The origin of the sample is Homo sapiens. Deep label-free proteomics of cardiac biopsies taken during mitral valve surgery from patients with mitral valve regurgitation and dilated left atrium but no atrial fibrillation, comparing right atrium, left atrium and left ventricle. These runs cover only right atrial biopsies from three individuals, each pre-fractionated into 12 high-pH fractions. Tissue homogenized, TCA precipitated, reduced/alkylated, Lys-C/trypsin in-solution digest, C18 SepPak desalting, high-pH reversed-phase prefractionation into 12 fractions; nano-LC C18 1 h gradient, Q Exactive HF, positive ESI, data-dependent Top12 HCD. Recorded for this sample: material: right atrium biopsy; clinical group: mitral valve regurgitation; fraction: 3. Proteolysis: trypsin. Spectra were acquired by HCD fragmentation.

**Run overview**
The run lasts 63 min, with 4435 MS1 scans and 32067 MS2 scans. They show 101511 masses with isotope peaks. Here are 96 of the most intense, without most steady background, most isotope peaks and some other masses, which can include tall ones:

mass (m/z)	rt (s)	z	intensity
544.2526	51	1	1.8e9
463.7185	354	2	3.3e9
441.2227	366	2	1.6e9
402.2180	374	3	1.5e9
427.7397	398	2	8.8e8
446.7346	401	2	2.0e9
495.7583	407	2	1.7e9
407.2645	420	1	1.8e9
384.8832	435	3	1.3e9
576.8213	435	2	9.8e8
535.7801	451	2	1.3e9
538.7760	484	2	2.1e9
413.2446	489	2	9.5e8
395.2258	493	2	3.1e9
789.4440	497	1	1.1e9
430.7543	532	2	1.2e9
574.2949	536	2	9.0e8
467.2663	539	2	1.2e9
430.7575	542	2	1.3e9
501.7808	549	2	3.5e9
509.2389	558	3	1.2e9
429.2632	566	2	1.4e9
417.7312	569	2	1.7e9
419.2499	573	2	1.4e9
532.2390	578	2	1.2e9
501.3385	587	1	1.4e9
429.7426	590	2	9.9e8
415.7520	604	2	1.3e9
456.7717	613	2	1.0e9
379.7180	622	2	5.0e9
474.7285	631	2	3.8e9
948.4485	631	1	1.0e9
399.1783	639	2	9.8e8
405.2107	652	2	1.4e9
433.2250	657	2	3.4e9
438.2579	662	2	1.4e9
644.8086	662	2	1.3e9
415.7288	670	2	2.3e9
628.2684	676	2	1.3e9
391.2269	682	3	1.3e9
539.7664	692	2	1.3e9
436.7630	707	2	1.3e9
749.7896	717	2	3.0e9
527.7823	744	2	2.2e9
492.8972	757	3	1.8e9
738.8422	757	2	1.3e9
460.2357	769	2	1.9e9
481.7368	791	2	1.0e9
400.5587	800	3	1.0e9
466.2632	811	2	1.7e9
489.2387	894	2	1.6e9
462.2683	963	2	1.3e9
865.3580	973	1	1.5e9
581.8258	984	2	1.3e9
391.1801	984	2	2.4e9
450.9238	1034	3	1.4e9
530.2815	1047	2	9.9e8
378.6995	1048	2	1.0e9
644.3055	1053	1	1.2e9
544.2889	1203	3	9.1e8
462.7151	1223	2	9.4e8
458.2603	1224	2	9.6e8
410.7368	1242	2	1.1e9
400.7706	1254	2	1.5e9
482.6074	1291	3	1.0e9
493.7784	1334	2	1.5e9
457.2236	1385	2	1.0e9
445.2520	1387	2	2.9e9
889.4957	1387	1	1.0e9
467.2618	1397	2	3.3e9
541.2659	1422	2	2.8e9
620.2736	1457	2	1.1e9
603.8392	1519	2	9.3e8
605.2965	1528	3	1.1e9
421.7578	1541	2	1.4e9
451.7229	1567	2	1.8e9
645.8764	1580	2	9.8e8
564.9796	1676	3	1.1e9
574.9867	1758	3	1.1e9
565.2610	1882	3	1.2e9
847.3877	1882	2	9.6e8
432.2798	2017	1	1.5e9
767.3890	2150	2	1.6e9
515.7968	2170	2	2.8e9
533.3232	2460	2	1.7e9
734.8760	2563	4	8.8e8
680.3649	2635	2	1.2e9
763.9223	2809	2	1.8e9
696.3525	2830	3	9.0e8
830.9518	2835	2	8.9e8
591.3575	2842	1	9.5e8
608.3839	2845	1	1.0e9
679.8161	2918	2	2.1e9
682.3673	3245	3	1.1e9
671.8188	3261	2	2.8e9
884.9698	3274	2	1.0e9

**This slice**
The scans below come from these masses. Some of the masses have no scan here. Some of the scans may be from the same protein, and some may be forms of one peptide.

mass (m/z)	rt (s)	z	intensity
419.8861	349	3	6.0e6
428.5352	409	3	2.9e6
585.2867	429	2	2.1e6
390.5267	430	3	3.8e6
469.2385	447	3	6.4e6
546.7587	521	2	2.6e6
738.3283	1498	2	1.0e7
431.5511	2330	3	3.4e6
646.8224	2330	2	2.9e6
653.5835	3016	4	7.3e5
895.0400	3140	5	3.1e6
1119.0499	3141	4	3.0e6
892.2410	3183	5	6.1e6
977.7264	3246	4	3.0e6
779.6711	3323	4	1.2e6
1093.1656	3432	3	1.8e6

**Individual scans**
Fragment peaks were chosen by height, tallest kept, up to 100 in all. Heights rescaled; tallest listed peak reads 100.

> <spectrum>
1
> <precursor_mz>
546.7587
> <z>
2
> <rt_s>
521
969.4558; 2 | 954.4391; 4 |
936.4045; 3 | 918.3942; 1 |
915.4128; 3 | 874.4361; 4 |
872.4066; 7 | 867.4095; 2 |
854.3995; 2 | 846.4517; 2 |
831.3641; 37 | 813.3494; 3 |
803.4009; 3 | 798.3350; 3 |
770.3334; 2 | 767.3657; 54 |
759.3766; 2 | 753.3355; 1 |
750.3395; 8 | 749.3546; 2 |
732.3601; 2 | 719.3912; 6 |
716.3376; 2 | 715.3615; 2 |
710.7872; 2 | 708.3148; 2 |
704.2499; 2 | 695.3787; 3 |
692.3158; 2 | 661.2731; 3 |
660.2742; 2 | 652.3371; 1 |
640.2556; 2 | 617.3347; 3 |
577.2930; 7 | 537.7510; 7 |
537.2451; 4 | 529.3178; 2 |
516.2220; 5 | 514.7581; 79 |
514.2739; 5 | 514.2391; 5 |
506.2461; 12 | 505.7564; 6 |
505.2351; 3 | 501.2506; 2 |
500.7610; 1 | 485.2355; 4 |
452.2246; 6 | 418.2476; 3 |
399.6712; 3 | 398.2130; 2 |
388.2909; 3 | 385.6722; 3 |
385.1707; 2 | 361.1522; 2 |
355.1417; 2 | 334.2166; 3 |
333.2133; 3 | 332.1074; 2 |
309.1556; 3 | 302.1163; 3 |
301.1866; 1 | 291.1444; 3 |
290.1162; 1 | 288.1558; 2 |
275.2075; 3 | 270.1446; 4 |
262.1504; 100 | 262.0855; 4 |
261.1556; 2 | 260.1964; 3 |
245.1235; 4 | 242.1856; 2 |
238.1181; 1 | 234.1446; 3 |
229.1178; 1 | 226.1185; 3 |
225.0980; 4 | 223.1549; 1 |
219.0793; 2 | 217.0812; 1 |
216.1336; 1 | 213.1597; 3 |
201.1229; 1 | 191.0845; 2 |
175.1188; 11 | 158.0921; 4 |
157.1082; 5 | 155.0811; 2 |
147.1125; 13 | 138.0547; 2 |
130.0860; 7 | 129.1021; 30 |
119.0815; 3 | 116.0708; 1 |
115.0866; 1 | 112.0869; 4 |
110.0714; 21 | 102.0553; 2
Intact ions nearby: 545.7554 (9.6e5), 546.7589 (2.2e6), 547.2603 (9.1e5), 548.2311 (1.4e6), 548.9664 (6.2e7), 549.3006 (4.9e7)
Possible peptides:
#1 RPM(ox)DSLDSR | 0.99
Source protein: Signal transducer and activator of transcription 5A (STAT5A, P42229)
Fragment ions: 112.0869 -> Imm-R-NH3, 157.1082 -> y1-H2O, 158.0921 -> y1-NH3, 175.1188 -> y1, 245.1235 -> y2-NH3, 262.1504 -> y2, 452.2246 -> b4-CH4SO, 514.7581 -> precursor-CH4SO^2, 516.2220 -> b4, 537.7510 -> precursor-H2O^2, 577.2930 -> y5, 652.3371 -> b6-CH4SO, 692.3158 -> y6, 716.3376 -> b6, 767.3657 -> b7-CH4SO, 813.3494 -> b7-H2O, 831.3641 -> b7, 854.3995 -> b8-CH4SO, 872.4066 -> y8-CH4SO, 918.3942 -> b8, 936.4045 -> y8

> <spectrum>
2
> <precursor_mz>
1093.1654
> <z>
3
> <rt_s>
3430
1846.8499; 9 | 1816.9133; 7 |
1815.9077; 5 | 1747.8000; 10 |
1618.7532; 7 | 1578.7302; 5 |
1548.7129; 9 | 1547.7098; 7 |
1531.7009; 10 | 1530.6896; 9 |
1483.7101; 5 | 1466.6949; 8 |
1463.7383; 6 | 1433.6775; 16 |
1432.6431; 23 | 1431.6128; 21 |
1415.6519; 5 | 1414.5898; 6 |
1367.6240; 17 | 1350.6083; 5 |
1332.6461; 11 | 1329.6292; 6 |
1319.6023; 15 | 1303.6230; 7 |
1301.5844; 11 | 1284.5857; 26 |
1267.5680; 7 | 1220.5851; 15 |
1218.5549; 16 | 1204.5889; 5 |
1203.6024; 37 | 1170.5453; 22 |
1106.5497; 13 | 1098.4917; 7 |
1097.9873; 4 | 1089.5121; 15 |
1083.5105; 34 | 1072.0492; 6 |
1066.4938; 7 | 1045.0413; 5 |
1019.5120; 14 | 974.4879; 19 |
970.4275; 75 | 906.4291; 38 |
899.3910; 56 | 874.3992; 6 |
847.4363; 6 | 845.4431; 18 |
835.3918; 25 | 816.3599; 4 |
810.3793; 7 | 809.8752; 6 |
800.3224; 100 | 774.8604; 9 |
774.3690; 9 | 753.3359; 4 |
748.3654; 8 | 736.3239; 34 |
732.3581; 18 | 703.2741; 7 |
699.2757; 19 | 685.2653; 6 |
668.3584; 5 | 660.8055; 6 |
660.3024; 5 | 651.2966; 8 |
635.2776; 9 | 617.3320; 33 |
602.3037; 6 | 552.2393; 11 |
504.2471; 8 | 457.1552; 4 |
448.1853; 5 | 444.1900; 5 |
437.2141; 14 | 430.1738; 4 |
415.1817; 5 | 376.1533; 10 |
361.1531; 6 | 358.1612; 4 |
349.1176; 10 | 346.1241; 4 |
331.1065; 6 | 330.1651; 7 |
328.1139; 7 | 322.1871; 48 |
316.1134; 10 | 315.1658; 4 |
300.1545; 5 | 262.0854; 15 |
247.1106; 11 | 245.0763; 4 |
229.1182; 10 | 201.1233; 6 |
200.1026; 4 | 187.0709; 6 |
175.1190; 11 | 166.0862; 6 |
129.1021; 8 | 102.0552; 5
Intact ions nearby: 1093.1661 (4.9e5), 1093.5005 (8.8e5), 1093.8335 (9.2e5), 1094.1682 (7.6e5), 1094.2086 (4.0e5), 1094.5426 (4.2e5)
Possible peptides:
#1 KM(ox)DLIDLEDETIDAEVMNSLAVTM(diox)DDFR | 0.55
#2 KM(ox)DLIDLEDETIDAEVM(diox)NSLAVTMDDFR | 0.30
These differ only in where the modification sits.
Source protein: Transitional endoplasmic reticulum ATPase (VCP, P55072)
Fragment ions, assuming the first: 102.0552 -> Imm-E, 175.1190 -> y1, 300.1545 -> IDA internal, 315.1658 -> NSL internal, 316.1134 -> DAE internal, 322.1871 -> y2, 328.1139 -> DET-H2O internal, 330.1651 -> TID internal, 346.1241 -> DET internal, 358.1612 -> DLE internal, 376.1533 -> M(ox)DL internal, 415.1817 -> DAEV internal, 437.2141 -> y3, 504.2471 -> b4, 552.2393 -> y4, 617.3320 -> b5, 651.2966 -> b11-H2O^2, 660.3024 -> b11^2, 660.8055 -> b11^2 isotope, 668.3584 -> b6-CH4SO, 732.3581 -> b6, 774.3690 -> b13^2, 809.8752 -> b14^2, 810.3793 -> b14^2 isotope, 845.4431 -> b7, 874.3992 -> b15^2, 974.4879 -> b8, 1089.5121 -> b9, 1218.5549 -> b10, 1301.5844 -> b11-H2O, 1319.6023 -> b11, 1414.5898 -> y12-NH3, 1415.6519 -> b12-NH3, 1431.6128 -> y12, 1483.7101 -> b13-CH4SO, 1530.6896 -> y13, 1531.7009 -> y13 isotope, 1547.7098 -> b13, 1548.7129 -> b13 isotope, 1618.7532 -> b14, 1747.8000 -> b15, 1846.8499 -> b16

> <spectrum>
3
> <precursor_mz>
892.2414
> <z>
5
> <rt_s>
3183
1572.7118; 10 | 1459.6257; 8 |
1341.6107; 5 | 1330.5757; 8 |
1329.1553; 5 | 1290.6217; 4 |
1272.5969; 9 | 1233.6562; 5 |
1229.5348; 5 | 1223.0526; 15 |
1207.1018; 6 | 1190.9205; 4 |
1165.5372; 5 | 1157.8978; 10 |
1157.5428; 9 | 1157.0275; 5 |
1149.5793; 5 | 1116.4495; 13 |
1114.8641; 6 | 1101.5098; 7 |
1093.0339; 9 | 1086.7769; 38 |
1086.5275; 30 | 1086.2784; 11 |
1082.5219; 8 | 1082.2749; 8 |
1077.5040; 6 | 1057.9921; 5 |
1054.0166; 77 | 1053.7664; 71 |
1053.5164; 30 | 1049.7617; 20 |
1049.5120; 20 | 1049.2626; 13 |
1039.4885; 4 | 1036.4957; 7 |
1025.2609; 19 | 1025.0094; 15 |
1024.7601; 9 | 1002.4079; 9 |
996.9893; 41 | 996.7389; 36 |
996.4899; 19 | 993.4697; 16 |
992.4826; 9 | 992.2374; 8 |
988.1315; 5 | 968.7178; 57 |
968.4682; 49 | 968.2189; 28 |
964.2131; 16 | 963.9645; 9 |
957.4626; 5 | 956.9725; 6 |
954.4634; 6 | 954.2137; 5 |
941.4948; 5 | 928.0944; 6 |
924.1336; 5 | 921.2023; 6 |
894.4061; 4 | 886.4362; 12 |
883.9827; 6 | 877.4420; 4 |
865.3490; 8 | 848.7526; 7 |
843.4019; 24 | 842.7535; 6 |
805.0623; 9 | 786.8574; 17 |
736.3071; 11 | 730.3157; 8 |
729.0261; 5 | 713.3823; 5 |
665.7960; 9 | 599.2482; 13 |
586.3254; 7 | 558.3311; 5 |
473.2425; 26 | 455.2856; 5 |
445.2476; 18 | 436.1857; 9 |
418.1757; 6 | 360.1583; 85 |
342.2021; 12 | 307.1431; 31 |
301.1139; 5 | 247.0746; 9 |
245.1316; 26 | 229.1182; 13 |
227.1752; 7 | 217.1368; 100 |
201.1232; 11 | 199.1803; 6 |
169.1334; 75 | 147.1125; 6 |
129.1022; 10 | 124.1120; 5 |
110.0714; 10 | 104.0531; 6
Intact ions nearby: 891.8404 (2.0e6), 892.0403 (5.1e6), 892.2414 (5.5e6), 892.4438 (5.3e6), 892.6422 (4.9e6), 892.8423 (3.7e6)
Possible peptides:
#1 IMDLLGDQVKLNHPVTHVDQSSDNIIIETLNHEHYEC(cam)K selected as M+2 | 0.98
Source protein: Amine oxidase [flavin-containing] A (MAOA, P21397)
Fragment ions: 104.0531 -> Imm-M, 110.0714 -> Imm-H, 129.1022 -> y1-H2O, 147.1125 -> y1, 199.1803 -> LL-CO internal, 201.1232 -> VT internal, 217.1368 -> a2, 227.1752 -> LL internal, 229.1182 -> DL internal, 245.1316 -> b2, 247.0746 -> MD internal, 301.1139 -> GDQ internal, 307.1431 -> y2, 342.2021 -> DLL internal, 360.1583 -> b3, 418.1757 -> y3-H2O, 436.1857 -> y3, 445.2476 -> a4, 473.2425 -> b4, 558.3311 -> a5, 586.3254 -> b5, 599.2482 -> y4, 665.7960 -> y10^2, 730.3157 -> y11^2, 736.3071 -> y5, 786.8574 -> y12^2, 843.4019 -> y13^2, 865.3490 -> y6, 886.4362 -> b8, 894.4061 -> y22^3, 924.1336 -> b25^3, 928.0944 -> y23^3, 956.9725 -> y15^2, 968.4682 -> b9-NH3, 993.4697 -> y25^3, 1002.4079 -> y7, 1057.9921 -> y17^2, 1101.5098 -> y18^2, 1114.8641 -> y28^3, 1116.4495 -> y8, 1157.0275 -> y19-NH3^2, 1165.5372 -> y19^2, 1223.0526 -> y20^2, 1229.5348 -> y9, 1272.5969 -> y21^2, 1290.6217 -> y33^3, 1329.1553 -> b24^2, 1330.5757 -> y10, 1459.6257 -> y11, 1572.7118 -> y12

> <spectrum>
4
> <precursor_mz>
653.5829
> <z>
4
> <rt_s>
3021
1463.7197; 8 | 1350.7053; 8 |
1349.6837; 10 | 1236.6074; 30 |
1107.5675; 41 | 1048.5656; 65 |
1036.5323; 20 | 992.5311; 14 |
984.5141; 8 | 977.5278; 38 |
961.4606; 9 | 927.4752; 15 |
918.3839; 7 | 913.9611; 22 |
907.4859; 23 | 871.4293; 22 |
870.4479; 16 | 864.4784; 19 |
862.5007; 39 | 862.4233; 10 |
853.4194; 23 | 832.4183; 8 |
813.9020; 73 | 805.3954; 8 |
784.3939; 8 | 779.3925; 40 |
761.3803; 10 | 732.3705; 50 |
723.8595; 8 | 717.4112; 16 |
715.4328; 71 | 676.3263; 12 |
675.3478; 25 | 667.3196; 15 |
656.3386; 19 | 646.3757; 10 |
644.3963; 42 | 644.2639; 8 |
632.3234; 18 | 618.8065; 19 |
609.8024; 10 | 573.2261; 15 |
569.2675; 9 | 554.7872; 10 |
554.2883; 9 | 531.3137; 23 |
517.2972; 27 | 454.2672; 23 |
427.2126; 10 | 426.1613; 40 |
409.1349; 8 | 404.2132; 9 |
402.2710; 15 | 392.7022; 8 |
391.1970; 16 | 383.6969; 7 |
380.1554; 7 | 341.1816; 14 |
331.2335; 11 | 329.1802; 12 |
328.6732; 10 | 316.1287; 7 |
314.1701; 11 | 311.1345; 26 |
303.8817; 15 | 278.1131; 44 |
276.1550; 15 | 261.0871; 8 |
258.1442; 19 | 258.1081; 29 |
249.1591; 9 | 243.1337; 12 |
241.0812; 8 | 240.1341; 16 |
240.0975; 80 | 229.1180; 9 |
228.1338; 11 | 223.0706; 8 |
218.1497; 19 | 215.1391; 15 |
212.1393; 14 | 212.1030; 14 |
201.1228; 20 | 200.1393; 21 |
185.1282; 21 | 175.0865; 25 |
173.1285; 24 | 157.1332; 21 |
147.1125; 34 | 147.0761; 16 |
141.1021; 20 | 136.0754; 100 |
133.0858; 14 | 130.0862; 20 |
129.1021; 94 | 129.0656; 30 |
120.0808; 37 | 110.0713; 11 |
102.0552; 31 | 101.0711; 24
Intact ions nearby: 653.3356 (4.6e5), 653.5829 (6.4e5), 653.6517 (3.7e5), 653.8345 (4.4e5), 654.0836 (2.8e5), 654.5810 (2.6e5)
Possible peptides:
#1 QQIKDGHGIC(cam)VISRQHMNTM(ox)IK selected as M+1 | 0.20
#2 QQIKDGHGIC(cam)VISRQHM(ox)NTMIK selected as M+1 | 0.20
These differ only in where the modification sits.
Source protein: CDK5 regulatory subunit-associated protein 2 (CDK5RAP2, Q96SN8), if the peptide is right
Fragment ions, assuming the first: 101.0711 -> a1, 110.0713 -> Imm-H, 129.1021 -> y1-H2O, 130.0862 -> y1-NH3, 147.1125 -> y1, 240.0975 -> b2-NH3, 404.2132 -> b7^2, 569.2675 -> b10^2, 609.8024 -> b11-H2O^2, 618.8065 -> b11^2, 675.3478 -> b12^2, 977.5278 -> b9, 1236.6074 -> b11, 1349.6837 -> b12

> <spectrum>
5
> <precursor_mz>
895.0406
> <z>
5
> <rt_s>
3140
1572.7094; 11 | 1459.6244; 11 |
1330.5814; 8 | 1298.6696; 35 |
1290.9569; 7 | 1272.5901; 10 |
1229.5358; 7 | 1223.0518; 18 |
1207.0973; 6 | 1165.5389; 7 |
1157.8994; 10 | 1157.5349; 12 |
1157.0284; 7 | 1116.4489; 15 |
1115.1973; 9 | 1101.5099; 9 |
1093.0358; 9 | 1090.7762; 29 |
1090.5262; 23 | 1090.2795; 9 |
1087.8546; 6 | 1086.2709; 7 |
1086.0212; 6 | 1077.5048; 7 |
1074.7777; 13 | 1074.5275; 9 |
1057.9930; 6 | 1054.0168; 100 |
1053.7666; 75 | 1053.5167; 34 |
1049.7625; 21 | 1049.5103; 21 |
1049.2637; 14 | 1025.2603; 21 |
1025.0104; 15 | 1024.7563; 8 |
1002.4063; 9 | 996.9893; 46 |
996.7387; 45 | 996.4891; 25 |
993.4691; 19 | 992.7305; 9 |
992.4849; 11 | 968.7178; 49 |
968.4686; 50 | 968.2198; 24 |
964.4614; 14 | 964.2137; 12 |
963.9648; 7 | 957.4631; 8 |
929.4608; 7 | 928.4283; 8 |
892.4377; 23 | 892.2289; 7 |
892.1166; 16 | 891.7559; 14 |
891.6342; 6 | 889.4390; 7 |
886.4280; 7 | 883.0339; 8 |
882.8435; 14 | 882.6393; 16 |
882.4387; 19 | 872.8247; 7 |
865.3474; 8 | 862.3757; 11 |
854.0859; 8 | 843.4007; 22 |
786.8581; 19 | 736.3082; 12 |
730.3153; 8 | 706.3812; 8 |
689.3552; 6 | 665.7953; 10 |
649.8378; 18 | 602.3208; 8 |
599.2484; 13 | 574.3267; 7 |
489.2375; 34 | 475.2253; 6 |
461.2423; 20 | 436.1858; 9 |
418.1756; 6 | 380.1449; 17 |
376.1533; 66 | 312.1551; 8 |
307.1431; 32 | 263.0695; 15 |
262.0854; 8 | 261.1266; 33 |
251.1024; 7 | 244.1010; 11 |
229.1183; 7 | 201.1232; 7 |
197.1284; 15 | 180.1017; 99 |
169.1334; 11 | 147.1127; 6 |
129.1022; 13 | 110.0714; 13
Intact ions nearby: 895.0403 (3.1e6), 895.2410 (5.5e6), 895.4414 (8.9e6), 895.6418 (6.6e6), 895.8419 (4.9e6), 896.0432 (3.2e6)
Possible peptides:
#1 IM(ox)DLLGDQVKLNHPVTHVDQSSDNIIIETLNHEHYEC(cam)K | 0.99
Source protein: Amine oxidase [flavin-containing] A (MAOA, P21397)
Fragment ions: 110.0714 -> Imm-H, 129.1022 -> y1-H2O, 147.1127 -> y1, 197.1284 -> b2-CH4SO, 261.1266 -> b2, 307.1431 -> y2, 312.1551 -> b3-CH4SO, 376.1533 -> b3, 418.1756 -> y3-H2O, 436.1858 -> y3, 461.2423 -> a4, 489.2375 -> b4, 574.3267 -> a5, 599.2484 -> y4, 602.3208 -> b5, 665.7953 -> y10^2, 730.3153 -> y11^2, 736.3082 -> y5, 786.8581 -> y12^2, 843.4007 -> y13^2, 865.3474 -> y6, 891.6342 -> precursor-NH3^5, 929.4608 -> b25^3, 993.4691 -> y25^3, 1002.4063 -> y7, 1057.9930 -> y17^2, 1101.5099 -> y18^2, 1116.4489 -> y8, 1157.0284 -> y19-NH3^2, 1157.5349 -> y19-NH3^2 isotope, 1165.5389 -> y19^2, 1223.0518 -> y20^2, 1229.5358 -> y9, 1272.5901 -> y21^2, 1330.5814 -> y10, 1459.6244 -> y11, 1572.7094 -> y12

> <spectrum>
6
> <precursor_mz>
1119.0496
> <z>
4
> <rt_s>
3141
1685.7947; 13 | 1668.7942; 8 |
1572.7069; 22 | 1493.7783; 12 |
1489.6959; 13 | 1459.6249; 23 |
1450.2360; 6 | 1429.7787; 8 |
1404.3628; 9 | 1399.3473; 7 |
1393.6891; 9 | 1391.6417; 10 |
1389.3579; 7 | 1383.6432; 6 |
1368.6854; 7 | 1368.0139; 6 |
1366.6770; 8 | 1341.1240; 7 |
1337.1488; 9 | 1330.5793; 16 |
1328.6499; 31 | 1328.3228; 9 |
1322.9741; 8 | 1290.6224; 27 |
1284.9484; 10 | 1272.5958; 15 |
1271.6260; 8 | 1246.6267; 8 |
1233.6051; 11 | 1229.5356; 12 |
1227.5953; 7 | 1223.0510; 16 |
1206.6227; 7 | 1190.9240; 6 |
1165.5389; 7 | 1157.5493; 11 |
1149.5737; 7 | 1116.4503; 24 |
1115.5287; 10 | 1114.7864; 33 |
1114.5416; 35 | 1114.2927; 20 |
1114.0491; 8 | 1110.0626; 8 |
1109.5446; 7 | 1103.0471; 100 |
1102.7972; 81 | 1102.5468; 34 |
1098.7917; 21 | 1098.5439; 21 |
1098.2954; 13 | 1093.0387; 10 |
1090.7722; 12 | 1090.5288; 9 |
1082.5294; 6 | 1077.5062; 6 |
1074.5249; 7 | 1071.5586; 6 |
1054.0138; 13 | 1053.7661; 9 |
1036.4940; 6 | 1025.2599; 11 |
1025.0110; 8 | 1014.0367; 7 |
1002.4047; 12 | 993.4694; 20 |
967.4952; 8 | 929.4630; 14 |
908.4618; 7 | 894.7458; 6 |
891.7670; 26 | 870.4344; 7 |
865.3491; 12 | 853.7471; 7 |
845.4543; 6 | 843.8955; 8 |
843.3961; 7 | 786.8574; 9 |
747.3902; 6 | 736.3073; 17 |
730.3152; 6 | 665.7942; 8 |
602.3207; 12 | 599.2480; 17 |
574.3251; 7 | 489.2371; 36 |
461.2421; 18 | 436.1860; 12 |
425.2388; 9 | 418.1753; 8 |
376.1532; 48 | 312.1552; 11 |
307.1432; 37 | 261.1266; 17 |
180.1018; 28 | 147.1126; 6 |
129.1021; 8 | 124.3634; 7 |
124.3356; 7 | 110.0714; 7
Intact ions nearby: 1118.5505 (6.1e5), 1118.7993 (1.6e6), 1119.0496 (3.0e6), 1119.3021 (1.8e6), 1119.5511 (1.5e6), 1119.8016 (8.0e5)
Possible peptides:
#1 IM(ox)DLLGDQVKLNHPVTHVDQSSDNIIIETLNHEHYEC(cam)K selected as M+2 | 0.99
Source protein: Amine oxidase [flavin-containing] A (MAOA, P21397)
Fragment ions: 110.0714 -> Imm-H, 129.1021 -> y1-H2O, 147.1126 -> y1, 261.1266 -> b2, 307.1432 -> y2, 312.1552 -> b3-CH4SO, 376.1532 -> b3, 418.1753 -> y3-H2O, 425.2388 -> b4-CH4SO, 436.1860 -> y3, 461.2421 -> a4, 489.2371 -> b4, 574.3251 -> a5, 599.2480 -> y4, 602.3207 -> b5, 665.7942 -> y10^2, 730.3152 -> y11^2, 736.3073 -> y5, 747.3902 -> b13^2, 786.8574 -> y12^2, 843.3961 -> y13^2, 843.8955 -> y13^2 isotope, 845.4543 -> b15^2, 853.7471 -> b23^3, 865.3491 -> y6, 891.7670 -> b24^3, 929.4630 -> b25^3, 993.4694 -> y25^3, 1002.4047 -> y7, 1014.0367 -> b18^2, 1071.5586 -> b19^2, 1102.5468 -> precursor-CH4SO^4, 1102.7972 -> precursor-CH4SO^4 isotope, 1103.0471 -> precursor-CH4SO^4 2nd isotope, 1114.0491 -> precursor-H2O^4, 1114.2927 -> precursor-NH3^4, 1114.5416 -> precursor-NH3^4 isotope, 1114.7864 -> precursor-NH3^4 2nd isotope, 1116.4503 -> y8, 1165.5389 -> y19^2, 1223.0510 -> y20^2, 1229.5356 -> y9, 1272.5958 -> y21^2, 1290.6224 -> y33^3, 1328.3228 -> y34^3, 1328.6499 -> y34^3 isotope, 1330.5793 -> y10, 1337.1488 -> b24^2, 1341.1240 -> y22^2, 1391.6417 -> y23^2, 1393.6891 -> b25^2, 1404.3628 -> y36^3, 1429.7787 -> b13-CH4SO, 1450.2360 -> b26^2, 1459.6249 -> y11, 1489.6959 -> y25^2, 1493.7783 -> b13, 1572.7069 -> y12, 1685.7947 -> y13

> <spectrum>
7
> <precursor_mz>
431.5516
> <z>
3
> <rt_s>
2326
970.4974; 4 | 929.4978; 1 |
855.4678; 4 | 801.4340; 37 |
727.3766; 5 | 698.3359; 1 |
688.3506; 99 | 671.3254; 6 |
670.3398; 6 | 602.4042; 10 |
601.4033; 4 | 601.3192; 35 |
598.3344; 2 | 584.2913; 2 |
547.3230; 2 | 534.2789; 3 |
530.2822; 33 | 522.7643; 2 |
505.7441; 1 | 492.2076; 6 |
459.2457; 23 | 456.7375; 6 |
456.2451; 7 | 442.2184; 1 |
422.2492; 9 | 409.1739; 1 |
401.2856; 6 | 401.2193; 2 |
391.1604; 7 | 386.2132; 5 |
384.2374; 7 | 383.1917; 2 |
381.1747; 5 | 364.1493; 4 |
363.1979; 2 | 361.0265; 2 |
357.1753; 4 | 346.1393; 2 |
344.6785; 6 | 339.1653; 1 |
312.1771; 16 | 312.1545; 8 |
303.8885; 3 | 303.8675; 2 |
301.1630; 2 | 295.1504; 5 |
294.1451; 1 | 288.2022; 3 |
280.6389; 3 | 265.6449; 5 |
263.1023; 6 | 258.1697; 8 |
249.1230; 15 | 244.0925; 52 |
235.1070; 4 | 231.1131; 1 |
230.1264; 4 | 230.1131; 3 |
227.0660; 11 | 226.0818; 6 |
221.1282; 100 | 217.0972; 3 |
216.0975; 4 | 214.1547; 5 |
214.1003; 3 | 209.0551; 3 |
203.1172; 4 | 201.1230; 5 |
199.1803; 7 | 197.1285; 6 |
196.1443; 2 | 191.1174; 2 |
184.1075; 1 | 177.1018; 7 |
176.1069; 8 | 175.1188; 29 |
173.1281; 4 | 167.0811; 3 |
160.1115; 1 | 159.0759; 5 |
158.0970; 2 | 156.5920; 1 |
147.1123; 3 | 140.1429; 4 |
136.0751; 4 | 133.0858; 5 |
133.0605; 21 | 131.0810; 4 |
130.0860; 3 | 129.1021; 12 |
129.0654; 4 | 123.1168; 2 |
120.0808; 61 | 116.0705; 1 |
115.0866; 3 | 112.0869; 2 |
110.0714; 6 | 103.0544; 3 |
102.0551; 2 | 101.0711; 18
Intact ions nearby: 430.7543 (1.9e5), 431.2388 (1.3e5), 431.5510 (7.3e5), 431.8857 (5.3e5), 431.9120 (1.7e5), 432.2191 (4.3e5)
Possible peptides:
#1 TFDQISAAFHR | 0.99
Source protein: Solute carrier family 2, facilitated glucose transporter member 4 (SLC2A4, P14672)
Fragment ions: 101.0711 -> Imm-Q, 110.0714 -> Imm-H, 112.0869 -> Imm-R-NH3, 120.0808 -> Imm-F, 131.0810 -> SA-CO internal, 156.5920 -> y2^2, 159.0759 -> SA internal, 173.1281 -> IS-CO internal, 175.1188 -> y1, 201.1230 -> IS internal, 216.0975 -> DQ-CO internal, 221.1282 -> a2, 230.1131 -> SAA internal, 230.1264 -> y3^2, 231.1131 -> b2-H2O, 235.1070 -> FD-CO internal, 244.0925 -> DQ internal, 249.1230 -> b2, 263.1023 -> FD internal, 265.6449 -> y4^2, 295.1504 -> y2-NH3, 301.1630 -> y5^2, 312.1771 -> y2, 344.6785 -> y6^2, 346.1393 -> b3-H2O, 357.1753 -> DQI internal, 364.1493 -> b3, 391.1604 -> FDQ internal, 401.2193 -> y7^2, 442.2184 -> y3-NH3, 456.2451 -> y8-H2O^2, 456.7375 -> y8-NH3^2, 459.2457 -> y3, 492.2076 -> b4, 522.7643 -> y9^2, 530.2822 -> y4, 584.2913 -> y5-NH3, 601.3192 -> y5, 670.3398 -> y6-H2O, 671.3254 -> y6-NH3, 688.3506 -> y6, 801.4340 -> y7, 929.4978 -> y8

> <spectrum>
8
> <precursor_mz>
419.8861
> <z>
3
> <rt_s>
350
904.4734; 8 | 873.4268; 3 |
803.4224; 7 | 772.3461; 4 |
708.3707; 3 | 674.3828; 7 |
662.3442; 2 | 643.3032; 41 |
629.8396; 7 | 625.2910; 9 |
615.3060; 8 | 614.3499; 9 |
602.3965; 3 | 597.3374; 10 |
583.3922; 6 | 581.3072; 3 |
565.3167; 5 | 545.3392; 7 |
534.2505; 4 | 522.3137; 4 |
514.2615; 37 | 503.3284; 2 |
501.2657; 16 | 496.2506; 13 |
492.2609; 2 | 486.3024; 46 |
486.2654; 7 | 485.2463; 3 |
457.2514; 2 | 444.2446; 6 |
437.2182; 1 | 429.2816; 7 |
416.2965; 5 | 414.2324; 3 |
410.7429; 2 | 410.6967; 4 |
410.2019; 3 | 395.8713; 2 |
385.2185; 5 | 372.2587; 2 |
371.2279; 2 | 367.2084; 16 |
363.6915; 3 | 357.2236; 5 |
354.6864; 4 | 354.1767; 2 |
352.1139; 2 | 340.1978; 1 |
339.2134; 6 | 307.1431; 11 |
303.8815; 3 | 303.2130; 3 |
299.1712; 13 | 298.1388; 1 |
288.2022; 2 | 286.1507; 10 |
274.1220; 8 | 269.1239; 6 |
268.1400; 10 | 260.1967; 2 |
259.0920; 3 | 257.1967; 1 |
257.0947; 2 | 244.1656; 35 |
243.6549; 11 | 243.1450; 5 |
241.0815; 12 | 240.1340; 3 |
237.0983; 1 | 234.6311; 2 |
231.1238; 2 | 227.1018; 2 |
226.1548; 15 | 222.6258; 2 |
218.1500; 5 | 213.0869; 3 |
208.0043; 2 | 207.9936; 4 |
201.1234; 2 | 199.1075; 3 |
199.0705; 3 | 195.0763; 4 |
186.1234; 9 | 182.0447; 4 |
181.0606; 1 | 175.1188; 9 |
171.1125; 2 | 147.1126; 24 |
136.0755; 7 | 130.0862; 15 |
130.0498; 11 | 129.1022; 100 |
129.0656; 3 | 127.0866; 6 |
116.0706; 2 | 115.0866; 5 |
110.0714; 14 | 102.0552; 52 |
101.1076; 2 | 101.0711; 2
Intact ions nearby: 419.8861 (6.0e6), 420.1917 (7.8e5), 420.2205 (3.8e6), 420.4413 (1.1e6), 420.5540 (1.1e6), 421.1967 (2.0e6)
Possible peptides:
#1 ERVEEEGGKPK | 0.99
Source protein: Myosin light chain kinase 3 (MYLK3, Q32MK0)
Fragment ions: 101.1076 -> Imm-K, 102.0552 -> a1, 129.1022 -> y1-H2O, 130.0862 -> y1-NH3, 147.1126 -> y1, 186.1234 -> GK internal, 226.1548 -> y2-H2O, 241.0815 -> EE-H2O internal, 243.1450 -> GGK internal, 243.6549 -> y5^2, 244.1656 -> y2, 259.0920 -> EE internal, 268.1400 -> b2-H2O, 269.1239 -> b2-NH3, 286.1507 -> b2, 299.1712 -> y6-H2O^2, 340.1978 -> GGKP internal, 357.2236 -> a3, 363.6915 -> y7-H2O^2, 367.2084 -> b3-H2O, 372.2587 -> y3, 385.2185 -> b3, 429.2816 -> y4, 437.2182 -> y8^2, 486.2654 -> a4, 486.3024 -> y5, 496.2506 -> b4-H2O, 514.2615 -> b4, 597.3374 -> y6-H2O, 615.3060 -> a5, 625.2910 -> b5-H2O, 643.3032 -> b5, 772.3461 -> b6, 873.4268 -> y8

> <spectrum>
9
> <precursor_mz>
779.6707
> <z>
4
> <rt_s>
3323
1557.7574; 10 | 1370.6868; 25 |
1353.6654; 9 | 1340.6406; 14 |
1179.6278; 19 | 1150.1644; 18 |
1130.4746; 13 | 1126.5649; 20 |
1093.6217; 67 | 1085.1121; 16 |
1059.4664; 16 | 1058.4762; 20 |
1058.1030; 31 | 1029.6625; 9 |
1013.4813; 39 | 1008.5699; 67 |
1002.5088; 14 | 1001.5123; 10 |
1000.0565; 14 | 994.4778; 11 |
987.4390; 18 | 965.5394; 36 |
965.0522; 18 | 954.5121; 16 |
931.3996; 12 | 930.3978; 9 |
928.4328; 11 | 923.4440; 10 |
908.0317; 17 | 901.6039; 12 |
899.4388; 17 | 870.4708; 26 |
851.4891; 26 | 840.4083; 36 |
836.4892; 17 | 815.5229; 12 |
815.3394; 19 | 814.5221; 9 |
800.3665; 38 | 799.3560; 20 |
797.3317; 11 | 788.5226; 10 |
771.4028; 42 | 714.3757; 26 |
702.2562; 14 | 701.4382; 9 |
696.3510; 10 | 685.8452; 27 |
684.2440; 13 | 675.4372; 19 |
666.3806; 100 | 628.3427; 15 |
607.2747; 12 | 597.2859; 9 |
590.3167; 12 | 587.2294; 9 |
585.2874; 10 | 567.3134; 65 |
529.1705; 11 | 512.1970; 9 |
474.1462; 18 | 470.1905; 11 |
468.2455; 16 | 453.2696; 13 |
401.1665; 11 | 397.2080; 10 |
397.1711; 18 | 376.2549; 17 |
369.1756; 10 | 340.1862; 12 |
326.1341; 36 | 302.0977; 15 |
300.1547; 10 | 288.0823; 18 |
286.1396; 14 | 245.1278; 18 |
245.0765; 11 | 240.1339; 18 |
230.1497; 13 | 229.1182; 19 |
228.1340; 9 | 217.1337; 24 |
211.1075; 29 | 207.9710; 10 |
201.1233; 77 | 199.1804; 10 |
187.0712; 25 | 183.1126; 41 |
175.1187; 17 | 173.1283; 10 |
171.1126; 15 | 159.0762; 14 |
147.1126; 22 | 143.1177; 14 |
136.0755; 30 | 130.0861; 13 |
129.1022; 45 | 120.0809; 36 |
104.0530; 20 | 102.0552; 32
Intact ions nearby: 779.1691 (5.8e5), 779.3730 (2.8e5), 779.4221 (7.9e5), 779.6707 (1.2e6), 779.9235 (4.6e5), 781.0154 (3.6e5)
Possible peptides:
#1 EVDADGDLIAVSNLNDSDKLQLLSLVTKK selected as M+2 | 0.99
Source protein: Gasdermin-E (GSDME, O60443)
Fragment ions: 102.0552 -> a1, 129.1022 -> y1-H2O, 130.0861 -> y1-NH3, 147.1126 -> y1, 201.1233 -> a2, 211.1075 -> b2-H2O, 229.1182 -> b2, 286.1396 -> VDA internal, 288.0823 -> DGD internal, 302.0977 -> DAD internal, 326.1341 -> b3-H2O, 376.2549 -> y3, 397.1711 -> b4-H2O, 401.1665 -> VDAD internal, 512.1970 -> b5-H2O, 587.2294 -> b6, 675.4372 -> y6, 684.2440 -> b7-H2O, 702.2562 -> b7, 788.5226 -> y7, 797.3317 -> b8-H2O, 815.3394 -> b8, 851.4891 -> y15^2, 901.6039 -> y8, 908.0317 -> y16^2, 928.4328 -> b9, 965.0522 -> y17^2, 1000.0565 -> y18-NH3^2, 1008.5699 -> y18^2, 1029.6625 -> y9, 1058.1030 -> y19^2, 1085.1121 -> y20-NH3^2, 1093.6217 -> y20^2, 1150.1644 -> y21^2

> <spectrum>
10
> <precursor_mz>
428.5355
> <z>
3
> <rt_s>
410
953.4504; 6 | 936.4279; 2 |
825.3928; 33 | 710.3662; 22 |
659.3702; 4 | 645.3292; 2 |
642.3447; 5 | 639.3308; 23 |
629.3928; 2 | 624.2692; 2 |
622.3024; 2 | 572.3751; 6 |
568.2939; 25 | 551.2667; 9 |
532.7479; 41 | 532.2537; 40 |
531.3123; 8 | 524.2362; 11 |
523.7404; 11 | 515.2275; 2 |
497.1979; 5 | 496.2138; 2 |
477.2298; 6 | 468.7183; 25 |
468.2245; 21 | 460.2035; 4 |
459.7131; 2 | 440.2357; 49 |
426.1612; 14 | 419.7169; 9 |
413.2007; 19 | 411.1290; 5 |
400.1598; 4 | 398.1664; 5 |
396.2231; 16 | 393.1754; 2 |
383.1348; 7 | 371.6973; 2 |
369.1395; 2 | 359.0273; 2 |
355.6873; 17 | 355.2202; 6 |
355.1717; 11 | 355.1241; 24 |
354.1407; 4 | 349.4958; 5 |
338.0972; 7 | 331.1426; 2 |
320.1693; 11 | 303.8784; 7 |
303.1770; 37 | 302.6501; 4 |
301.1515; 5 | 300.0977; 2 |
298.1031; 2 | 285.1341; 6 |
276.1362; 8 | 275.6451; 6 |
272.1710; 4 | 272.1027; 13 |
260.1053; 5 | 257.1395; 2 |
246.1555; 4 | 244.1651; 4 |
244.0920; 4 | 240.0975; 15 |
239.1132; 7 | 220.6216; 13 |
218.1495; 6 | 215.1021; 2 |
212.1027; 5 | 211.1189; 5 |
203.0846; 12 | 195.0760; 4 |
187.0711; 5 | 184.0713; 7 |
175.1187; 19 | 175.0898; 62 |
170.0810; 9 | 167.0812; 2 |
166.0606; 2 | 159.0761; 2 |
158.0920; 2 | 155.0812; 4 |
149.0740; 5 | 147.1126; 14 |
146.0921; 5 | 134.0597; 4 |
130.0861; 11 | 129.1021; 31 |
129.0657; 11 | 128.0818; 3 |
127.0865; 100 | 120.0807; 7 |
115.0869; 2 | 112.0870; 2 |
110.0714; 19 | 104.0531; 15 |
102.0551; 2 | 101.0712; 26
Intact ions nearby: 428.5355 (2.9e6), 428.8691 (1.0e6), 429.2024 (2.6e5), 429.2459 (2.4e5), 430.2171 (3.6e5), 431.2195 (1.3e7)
Possible peptides:
#1 AMQQDAAQHGAR | 0.99
Source protein: Myosin light chain kinase 3 (MYLK3, Q32MK0)
Fragment ions: 101.0712 -> Imm-Q, 104.0531 -> Imm-M, 110.0714 -> Imm-H, 112.0870 -> Imm-R-NH3, 129.0657 -> GA internal, 158.0920 -> y1-NH3, 159.0761 -> DA-CO internal, 175.0898 -> a2, 175.1187 -> y1, 187.0711 -> DA internal, 203.0846 -> b2, 220.6216 -> y4^2, 244.0920 -> QD internal, 246.1555 -> y2, 260.1053 -> MQ internal, 276.1362 -> y5-NH3^2, 303.1770 -> y3, 320.1693 -> y6^2, 331.1426 -> b3, 355.6873 -> y7^2, 413.2007 -> y8^2, 440.2357 -> y4, 468.2245 -> y9-H2O^2, 468.7183 -> y9-NH3^2, 477.2298 -> y9^2, 532.2537 -> y10-H2O^2, 532.7479 -> y10-NH3^2, 551.2667 -> y5-NH3, 568.2939 -> y5, 622.3024 -> y6-NH3, 639.3308 -> y6, 710.3662 -> y7, 825.3928 -> y8, 936.4279 -> y9-NH3, 953.4504 -> y9

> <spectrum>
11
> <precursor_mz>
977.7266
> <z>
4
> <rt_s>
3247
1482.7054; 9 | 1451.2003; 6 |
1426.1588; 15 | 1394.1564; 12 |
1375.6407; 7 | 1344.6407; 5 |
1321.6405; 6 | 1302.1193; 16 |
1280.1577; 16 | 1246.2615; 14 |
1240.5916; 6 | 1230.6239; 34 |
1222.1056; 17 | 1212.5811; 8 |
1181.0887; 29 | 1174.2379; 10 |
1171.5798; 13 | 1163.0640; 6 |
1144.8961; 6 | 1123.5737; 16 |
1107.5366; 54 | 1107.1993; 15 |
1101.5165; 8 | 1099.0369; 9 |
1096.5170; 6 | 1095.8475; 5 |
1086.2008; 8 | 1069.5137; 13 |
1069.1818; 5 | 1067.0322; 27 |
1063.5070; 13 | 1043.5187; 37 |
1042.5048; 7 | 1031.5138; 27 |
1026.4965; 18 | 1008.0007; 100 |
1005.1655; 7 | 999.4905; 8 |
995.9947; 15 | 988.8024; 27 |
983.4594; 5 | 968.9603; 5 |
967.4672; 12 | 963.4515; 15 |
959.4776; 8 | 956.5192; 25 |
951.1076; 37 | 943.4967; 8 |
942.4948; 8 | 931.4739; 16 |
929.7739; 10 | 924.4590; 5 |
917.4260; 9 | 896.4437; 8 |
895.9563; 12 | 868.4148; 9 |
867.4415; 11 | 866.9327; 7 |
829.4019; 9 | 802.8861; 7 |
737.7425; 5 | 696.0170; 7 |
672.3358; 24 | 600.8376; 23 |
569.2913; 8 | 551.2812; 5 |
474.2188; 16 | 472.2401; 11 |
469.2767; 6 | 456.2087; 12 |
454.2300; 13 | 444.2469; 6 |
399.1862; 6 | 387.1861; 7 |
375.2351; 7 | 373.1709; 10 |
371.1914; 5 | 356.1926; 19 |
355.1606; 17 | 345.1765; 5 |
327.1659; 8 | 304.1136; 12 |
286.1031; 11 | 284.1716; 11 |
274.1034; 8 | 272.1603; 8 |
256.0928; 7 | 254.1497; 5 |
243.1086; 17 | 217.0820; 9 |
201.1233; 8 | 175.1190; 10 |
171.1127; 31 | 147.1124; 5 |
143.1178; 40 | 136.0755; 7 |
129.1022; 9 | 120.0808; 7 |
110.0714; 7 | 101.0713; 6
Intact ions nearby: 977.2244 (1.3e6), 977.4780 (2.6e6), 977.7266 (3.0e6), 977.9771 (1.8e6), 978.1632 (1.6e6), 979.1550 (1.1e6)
Possible peptides:
#1 AVTDSINQLITM(ox)C(cam)TQQAPGQKEC(cam)DNALRELETVR selected as M+2 | 0.99
Source protein: Talin-1 (TLN1, Q9Y490)
Fragment ions: 101.0713 -> Imm-Q, 143.1178 -> a2, 171.1127 -> b2, 175.1190 -> y1, 201.1233 -> VT internal, 217.0820 -> TD internal, 243.1086 -> NQ internal, 254.1497 -> b3-H2O, 272.1603 -> b3, 286.1031 -> TDS-H2O internal, 304.1136 -> TDS internal, 356.1926 -> INQ internal, 375.2351 -> y3, 387.1861 -> b4, 456.2087 -> b5-H2O, 469.2767 -> INQL internal, 474.2188 -> b5, 569.2913 -> b6-H2O, 600.8376 -> y10^2, 672.3358 -> y17^3, 696.0170 -> y18^3, 802.8861 -> y13^2, 829.4019 -> b8, 866.9327 -> y14^2, 867.4415 -> y14^2 isotope, 868.4148 -> y22^3, 917.4260 -> y23^3, 942.4948 -> b9, 943.4967 -> b9 isotope, 951.1076 -> y24^3, 959.4776 -> y16^2, 988.8024 -> y25^3, 999.4905 -> y17-NH3^2, 1008.0007 -> y17^2, 1026.4965 -> y26^3, 1043.5187 -> y18^2, 1069.1818 -> y27^3, 1069.5137 -> y27^3 isotope, 1099.0369 -> y19-NH3^2, 1107.1993 -> y28^3, 1107.5366 -> y28^3 isotope, 1144.8961 -> y29^3, 1163.0640 -> y20-NH3^2, 1171.5798 -> y20^2, 1222.1056 -> y21^2, 1302.1193 -> y22^2, 1375.6407 -> y23^2, 1394.1564 -> y24-CH4SO^2, 1426.1588 -> y24^2, 1482.7054 -> y25^2

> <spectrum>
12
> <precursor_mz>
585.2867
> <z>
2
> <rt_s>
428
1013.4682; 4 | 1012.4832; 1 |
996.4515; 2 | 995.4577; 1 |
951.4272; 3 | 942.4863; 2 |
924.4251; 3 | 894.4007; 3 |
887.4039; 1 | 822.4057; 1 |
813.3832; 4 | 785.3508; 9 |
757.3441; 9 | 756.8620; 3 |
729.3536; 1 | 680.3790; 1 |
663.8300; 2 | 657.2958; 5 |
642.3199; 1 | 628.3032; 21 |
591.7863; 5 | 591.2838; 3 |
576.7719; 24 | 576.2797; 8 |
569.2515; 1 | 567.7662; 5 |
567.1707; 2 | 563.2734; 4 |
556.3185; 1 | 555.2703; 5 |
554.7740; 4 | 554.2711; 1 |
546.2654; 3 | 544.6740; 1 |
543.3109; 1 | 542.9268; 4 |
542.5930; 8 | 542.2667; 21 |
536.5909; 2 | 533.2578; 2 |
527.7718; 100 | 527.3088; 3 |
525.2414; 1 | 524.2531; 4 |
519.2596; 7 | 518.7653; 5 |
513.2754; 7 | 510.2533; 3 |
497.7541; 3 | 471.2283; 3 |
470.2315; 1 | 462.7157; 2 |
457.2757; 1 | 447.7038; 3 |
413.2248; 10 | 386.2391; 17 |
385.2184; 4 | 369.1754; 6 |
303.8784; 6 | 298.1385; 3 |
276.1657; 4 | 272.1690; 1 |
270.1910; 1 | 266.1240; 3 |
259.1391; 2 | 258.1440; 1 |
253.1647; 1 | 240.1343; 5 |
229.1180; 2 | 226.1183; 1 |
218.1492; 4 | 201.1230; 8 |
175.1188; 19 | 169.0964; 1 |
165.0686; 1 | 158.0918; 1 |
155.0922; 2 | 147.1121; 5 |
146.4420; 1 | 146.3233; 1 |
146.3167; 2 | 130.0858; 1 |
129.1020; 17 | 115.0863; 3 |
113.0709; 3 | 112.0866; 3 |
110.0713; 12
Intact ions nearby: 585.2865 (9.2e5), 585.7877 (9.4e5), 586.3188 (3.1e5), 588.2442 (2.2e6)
Possible peptides:
#1 DLRQDEHTR | 0.99
Source protein: Rho-related GTP-binding protein RhoC (RHOC, P08134)
Fragment ions: 110.0713 -> Imm-H, 112.0866 -> Imm-R-NH3, 158.0918 -> y1-NH3, 175.1188 -> y1, 201.1230 -> a2, 229.1180 -> b2, 259.1391 -> y2-NH3, 270.1910 -> LR internal, 276.1657 -> y2, 385.2184 -> b3, 413.2248 -> y3, 447.7038 -> b7^2, 462.7157 -> y7-NH3^2, 471.2283 -> y7^2, 513.2754 -> b4, 518.7653 -> y8-H2O^2, 519.2596 -> y8-NH3^2, 524.2531 -> y4-H2O, 525.2414 -> y4-NH3, 527.7718 -> y8^2, 542.2667 -> y4, 576.2797 -> precursor-H2O^2, 576.7719 -> precursor-NH3^2, 628.3032 -> b5, 657.2958 -> y5, 729.3536 -> a6, 757.3441 -> b6, 785.3508 -> y6, 894.4007 -> b7, 924.4251 -> y7-NH3, 995.4577 -> b8

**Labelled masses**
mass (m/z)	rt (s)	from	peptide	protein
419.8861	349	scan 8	ERVEEEGGKPK	MYLK3
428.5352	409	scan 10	AMQQDAAQHGAR	MYLK3
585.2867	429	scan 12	DLRQDEHTR	RHOC
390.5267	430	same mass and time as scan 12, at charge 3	DLRQDEHTR	RHOC
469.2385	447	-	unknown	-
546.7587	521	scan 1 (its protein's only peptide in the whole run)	RPM(ox)DSLDSR	STAT5A (rests on one peptide)
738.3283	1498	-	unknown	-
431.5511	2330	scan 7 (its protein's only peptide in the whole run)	TFDQISAAFHR	SLC2A4 (rests on one peptide)
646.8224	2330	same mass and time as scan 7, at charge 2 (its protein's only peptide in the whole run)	TFDQISAAFHR	SLC2A4 (rests on one peptide)
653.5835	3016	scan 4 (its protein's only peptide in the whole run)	QQIKDGHGIC(cam)VISRQHMNTM(ox)IK selected as M+1 (only a guess)	CDK5RAP2, if the peptide is right (rests on one peptide)
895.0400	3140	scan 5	IM(ox)DLLGDQVKLNHPVTHVDQSSDNIIIETLNHEHYEC(cam)K	MAOA
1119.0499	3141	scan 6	IM(ox)DLLGDQVKLNHPVTHVDQSSDNIIIETLNHEHYEC(cam)K selected as M+2	MAOA
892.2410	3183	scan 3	IMDLLGDQVKLNHPVTHVDQSSDNIIIETLNHEHYEC(cam)K selected as M+2	MAOA
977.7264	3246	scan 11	AVTDSINQLITM(ox)C(cam)TQQAPGQKEC(cam)DNALRELETVR selected as M+2	TLN1
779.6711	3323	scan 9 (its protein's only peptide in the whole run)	EVDADGDLIAVSNLNDSDKLQLLSLVTKK selected as M+2	GSDME (rests on one peptide)
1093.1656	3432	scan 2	KM(ox)DLIDLEDETIDAEVMNSLAVTM(diox)DDFR (site uncertain)	VCP

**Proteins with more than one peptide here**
- Scans 8 and 10: 2 peptides of Myosin light chain kinase 3 (MYLK3, Q32MK0). These scans cover residues 99-110 and 162-172 of its 819 residues.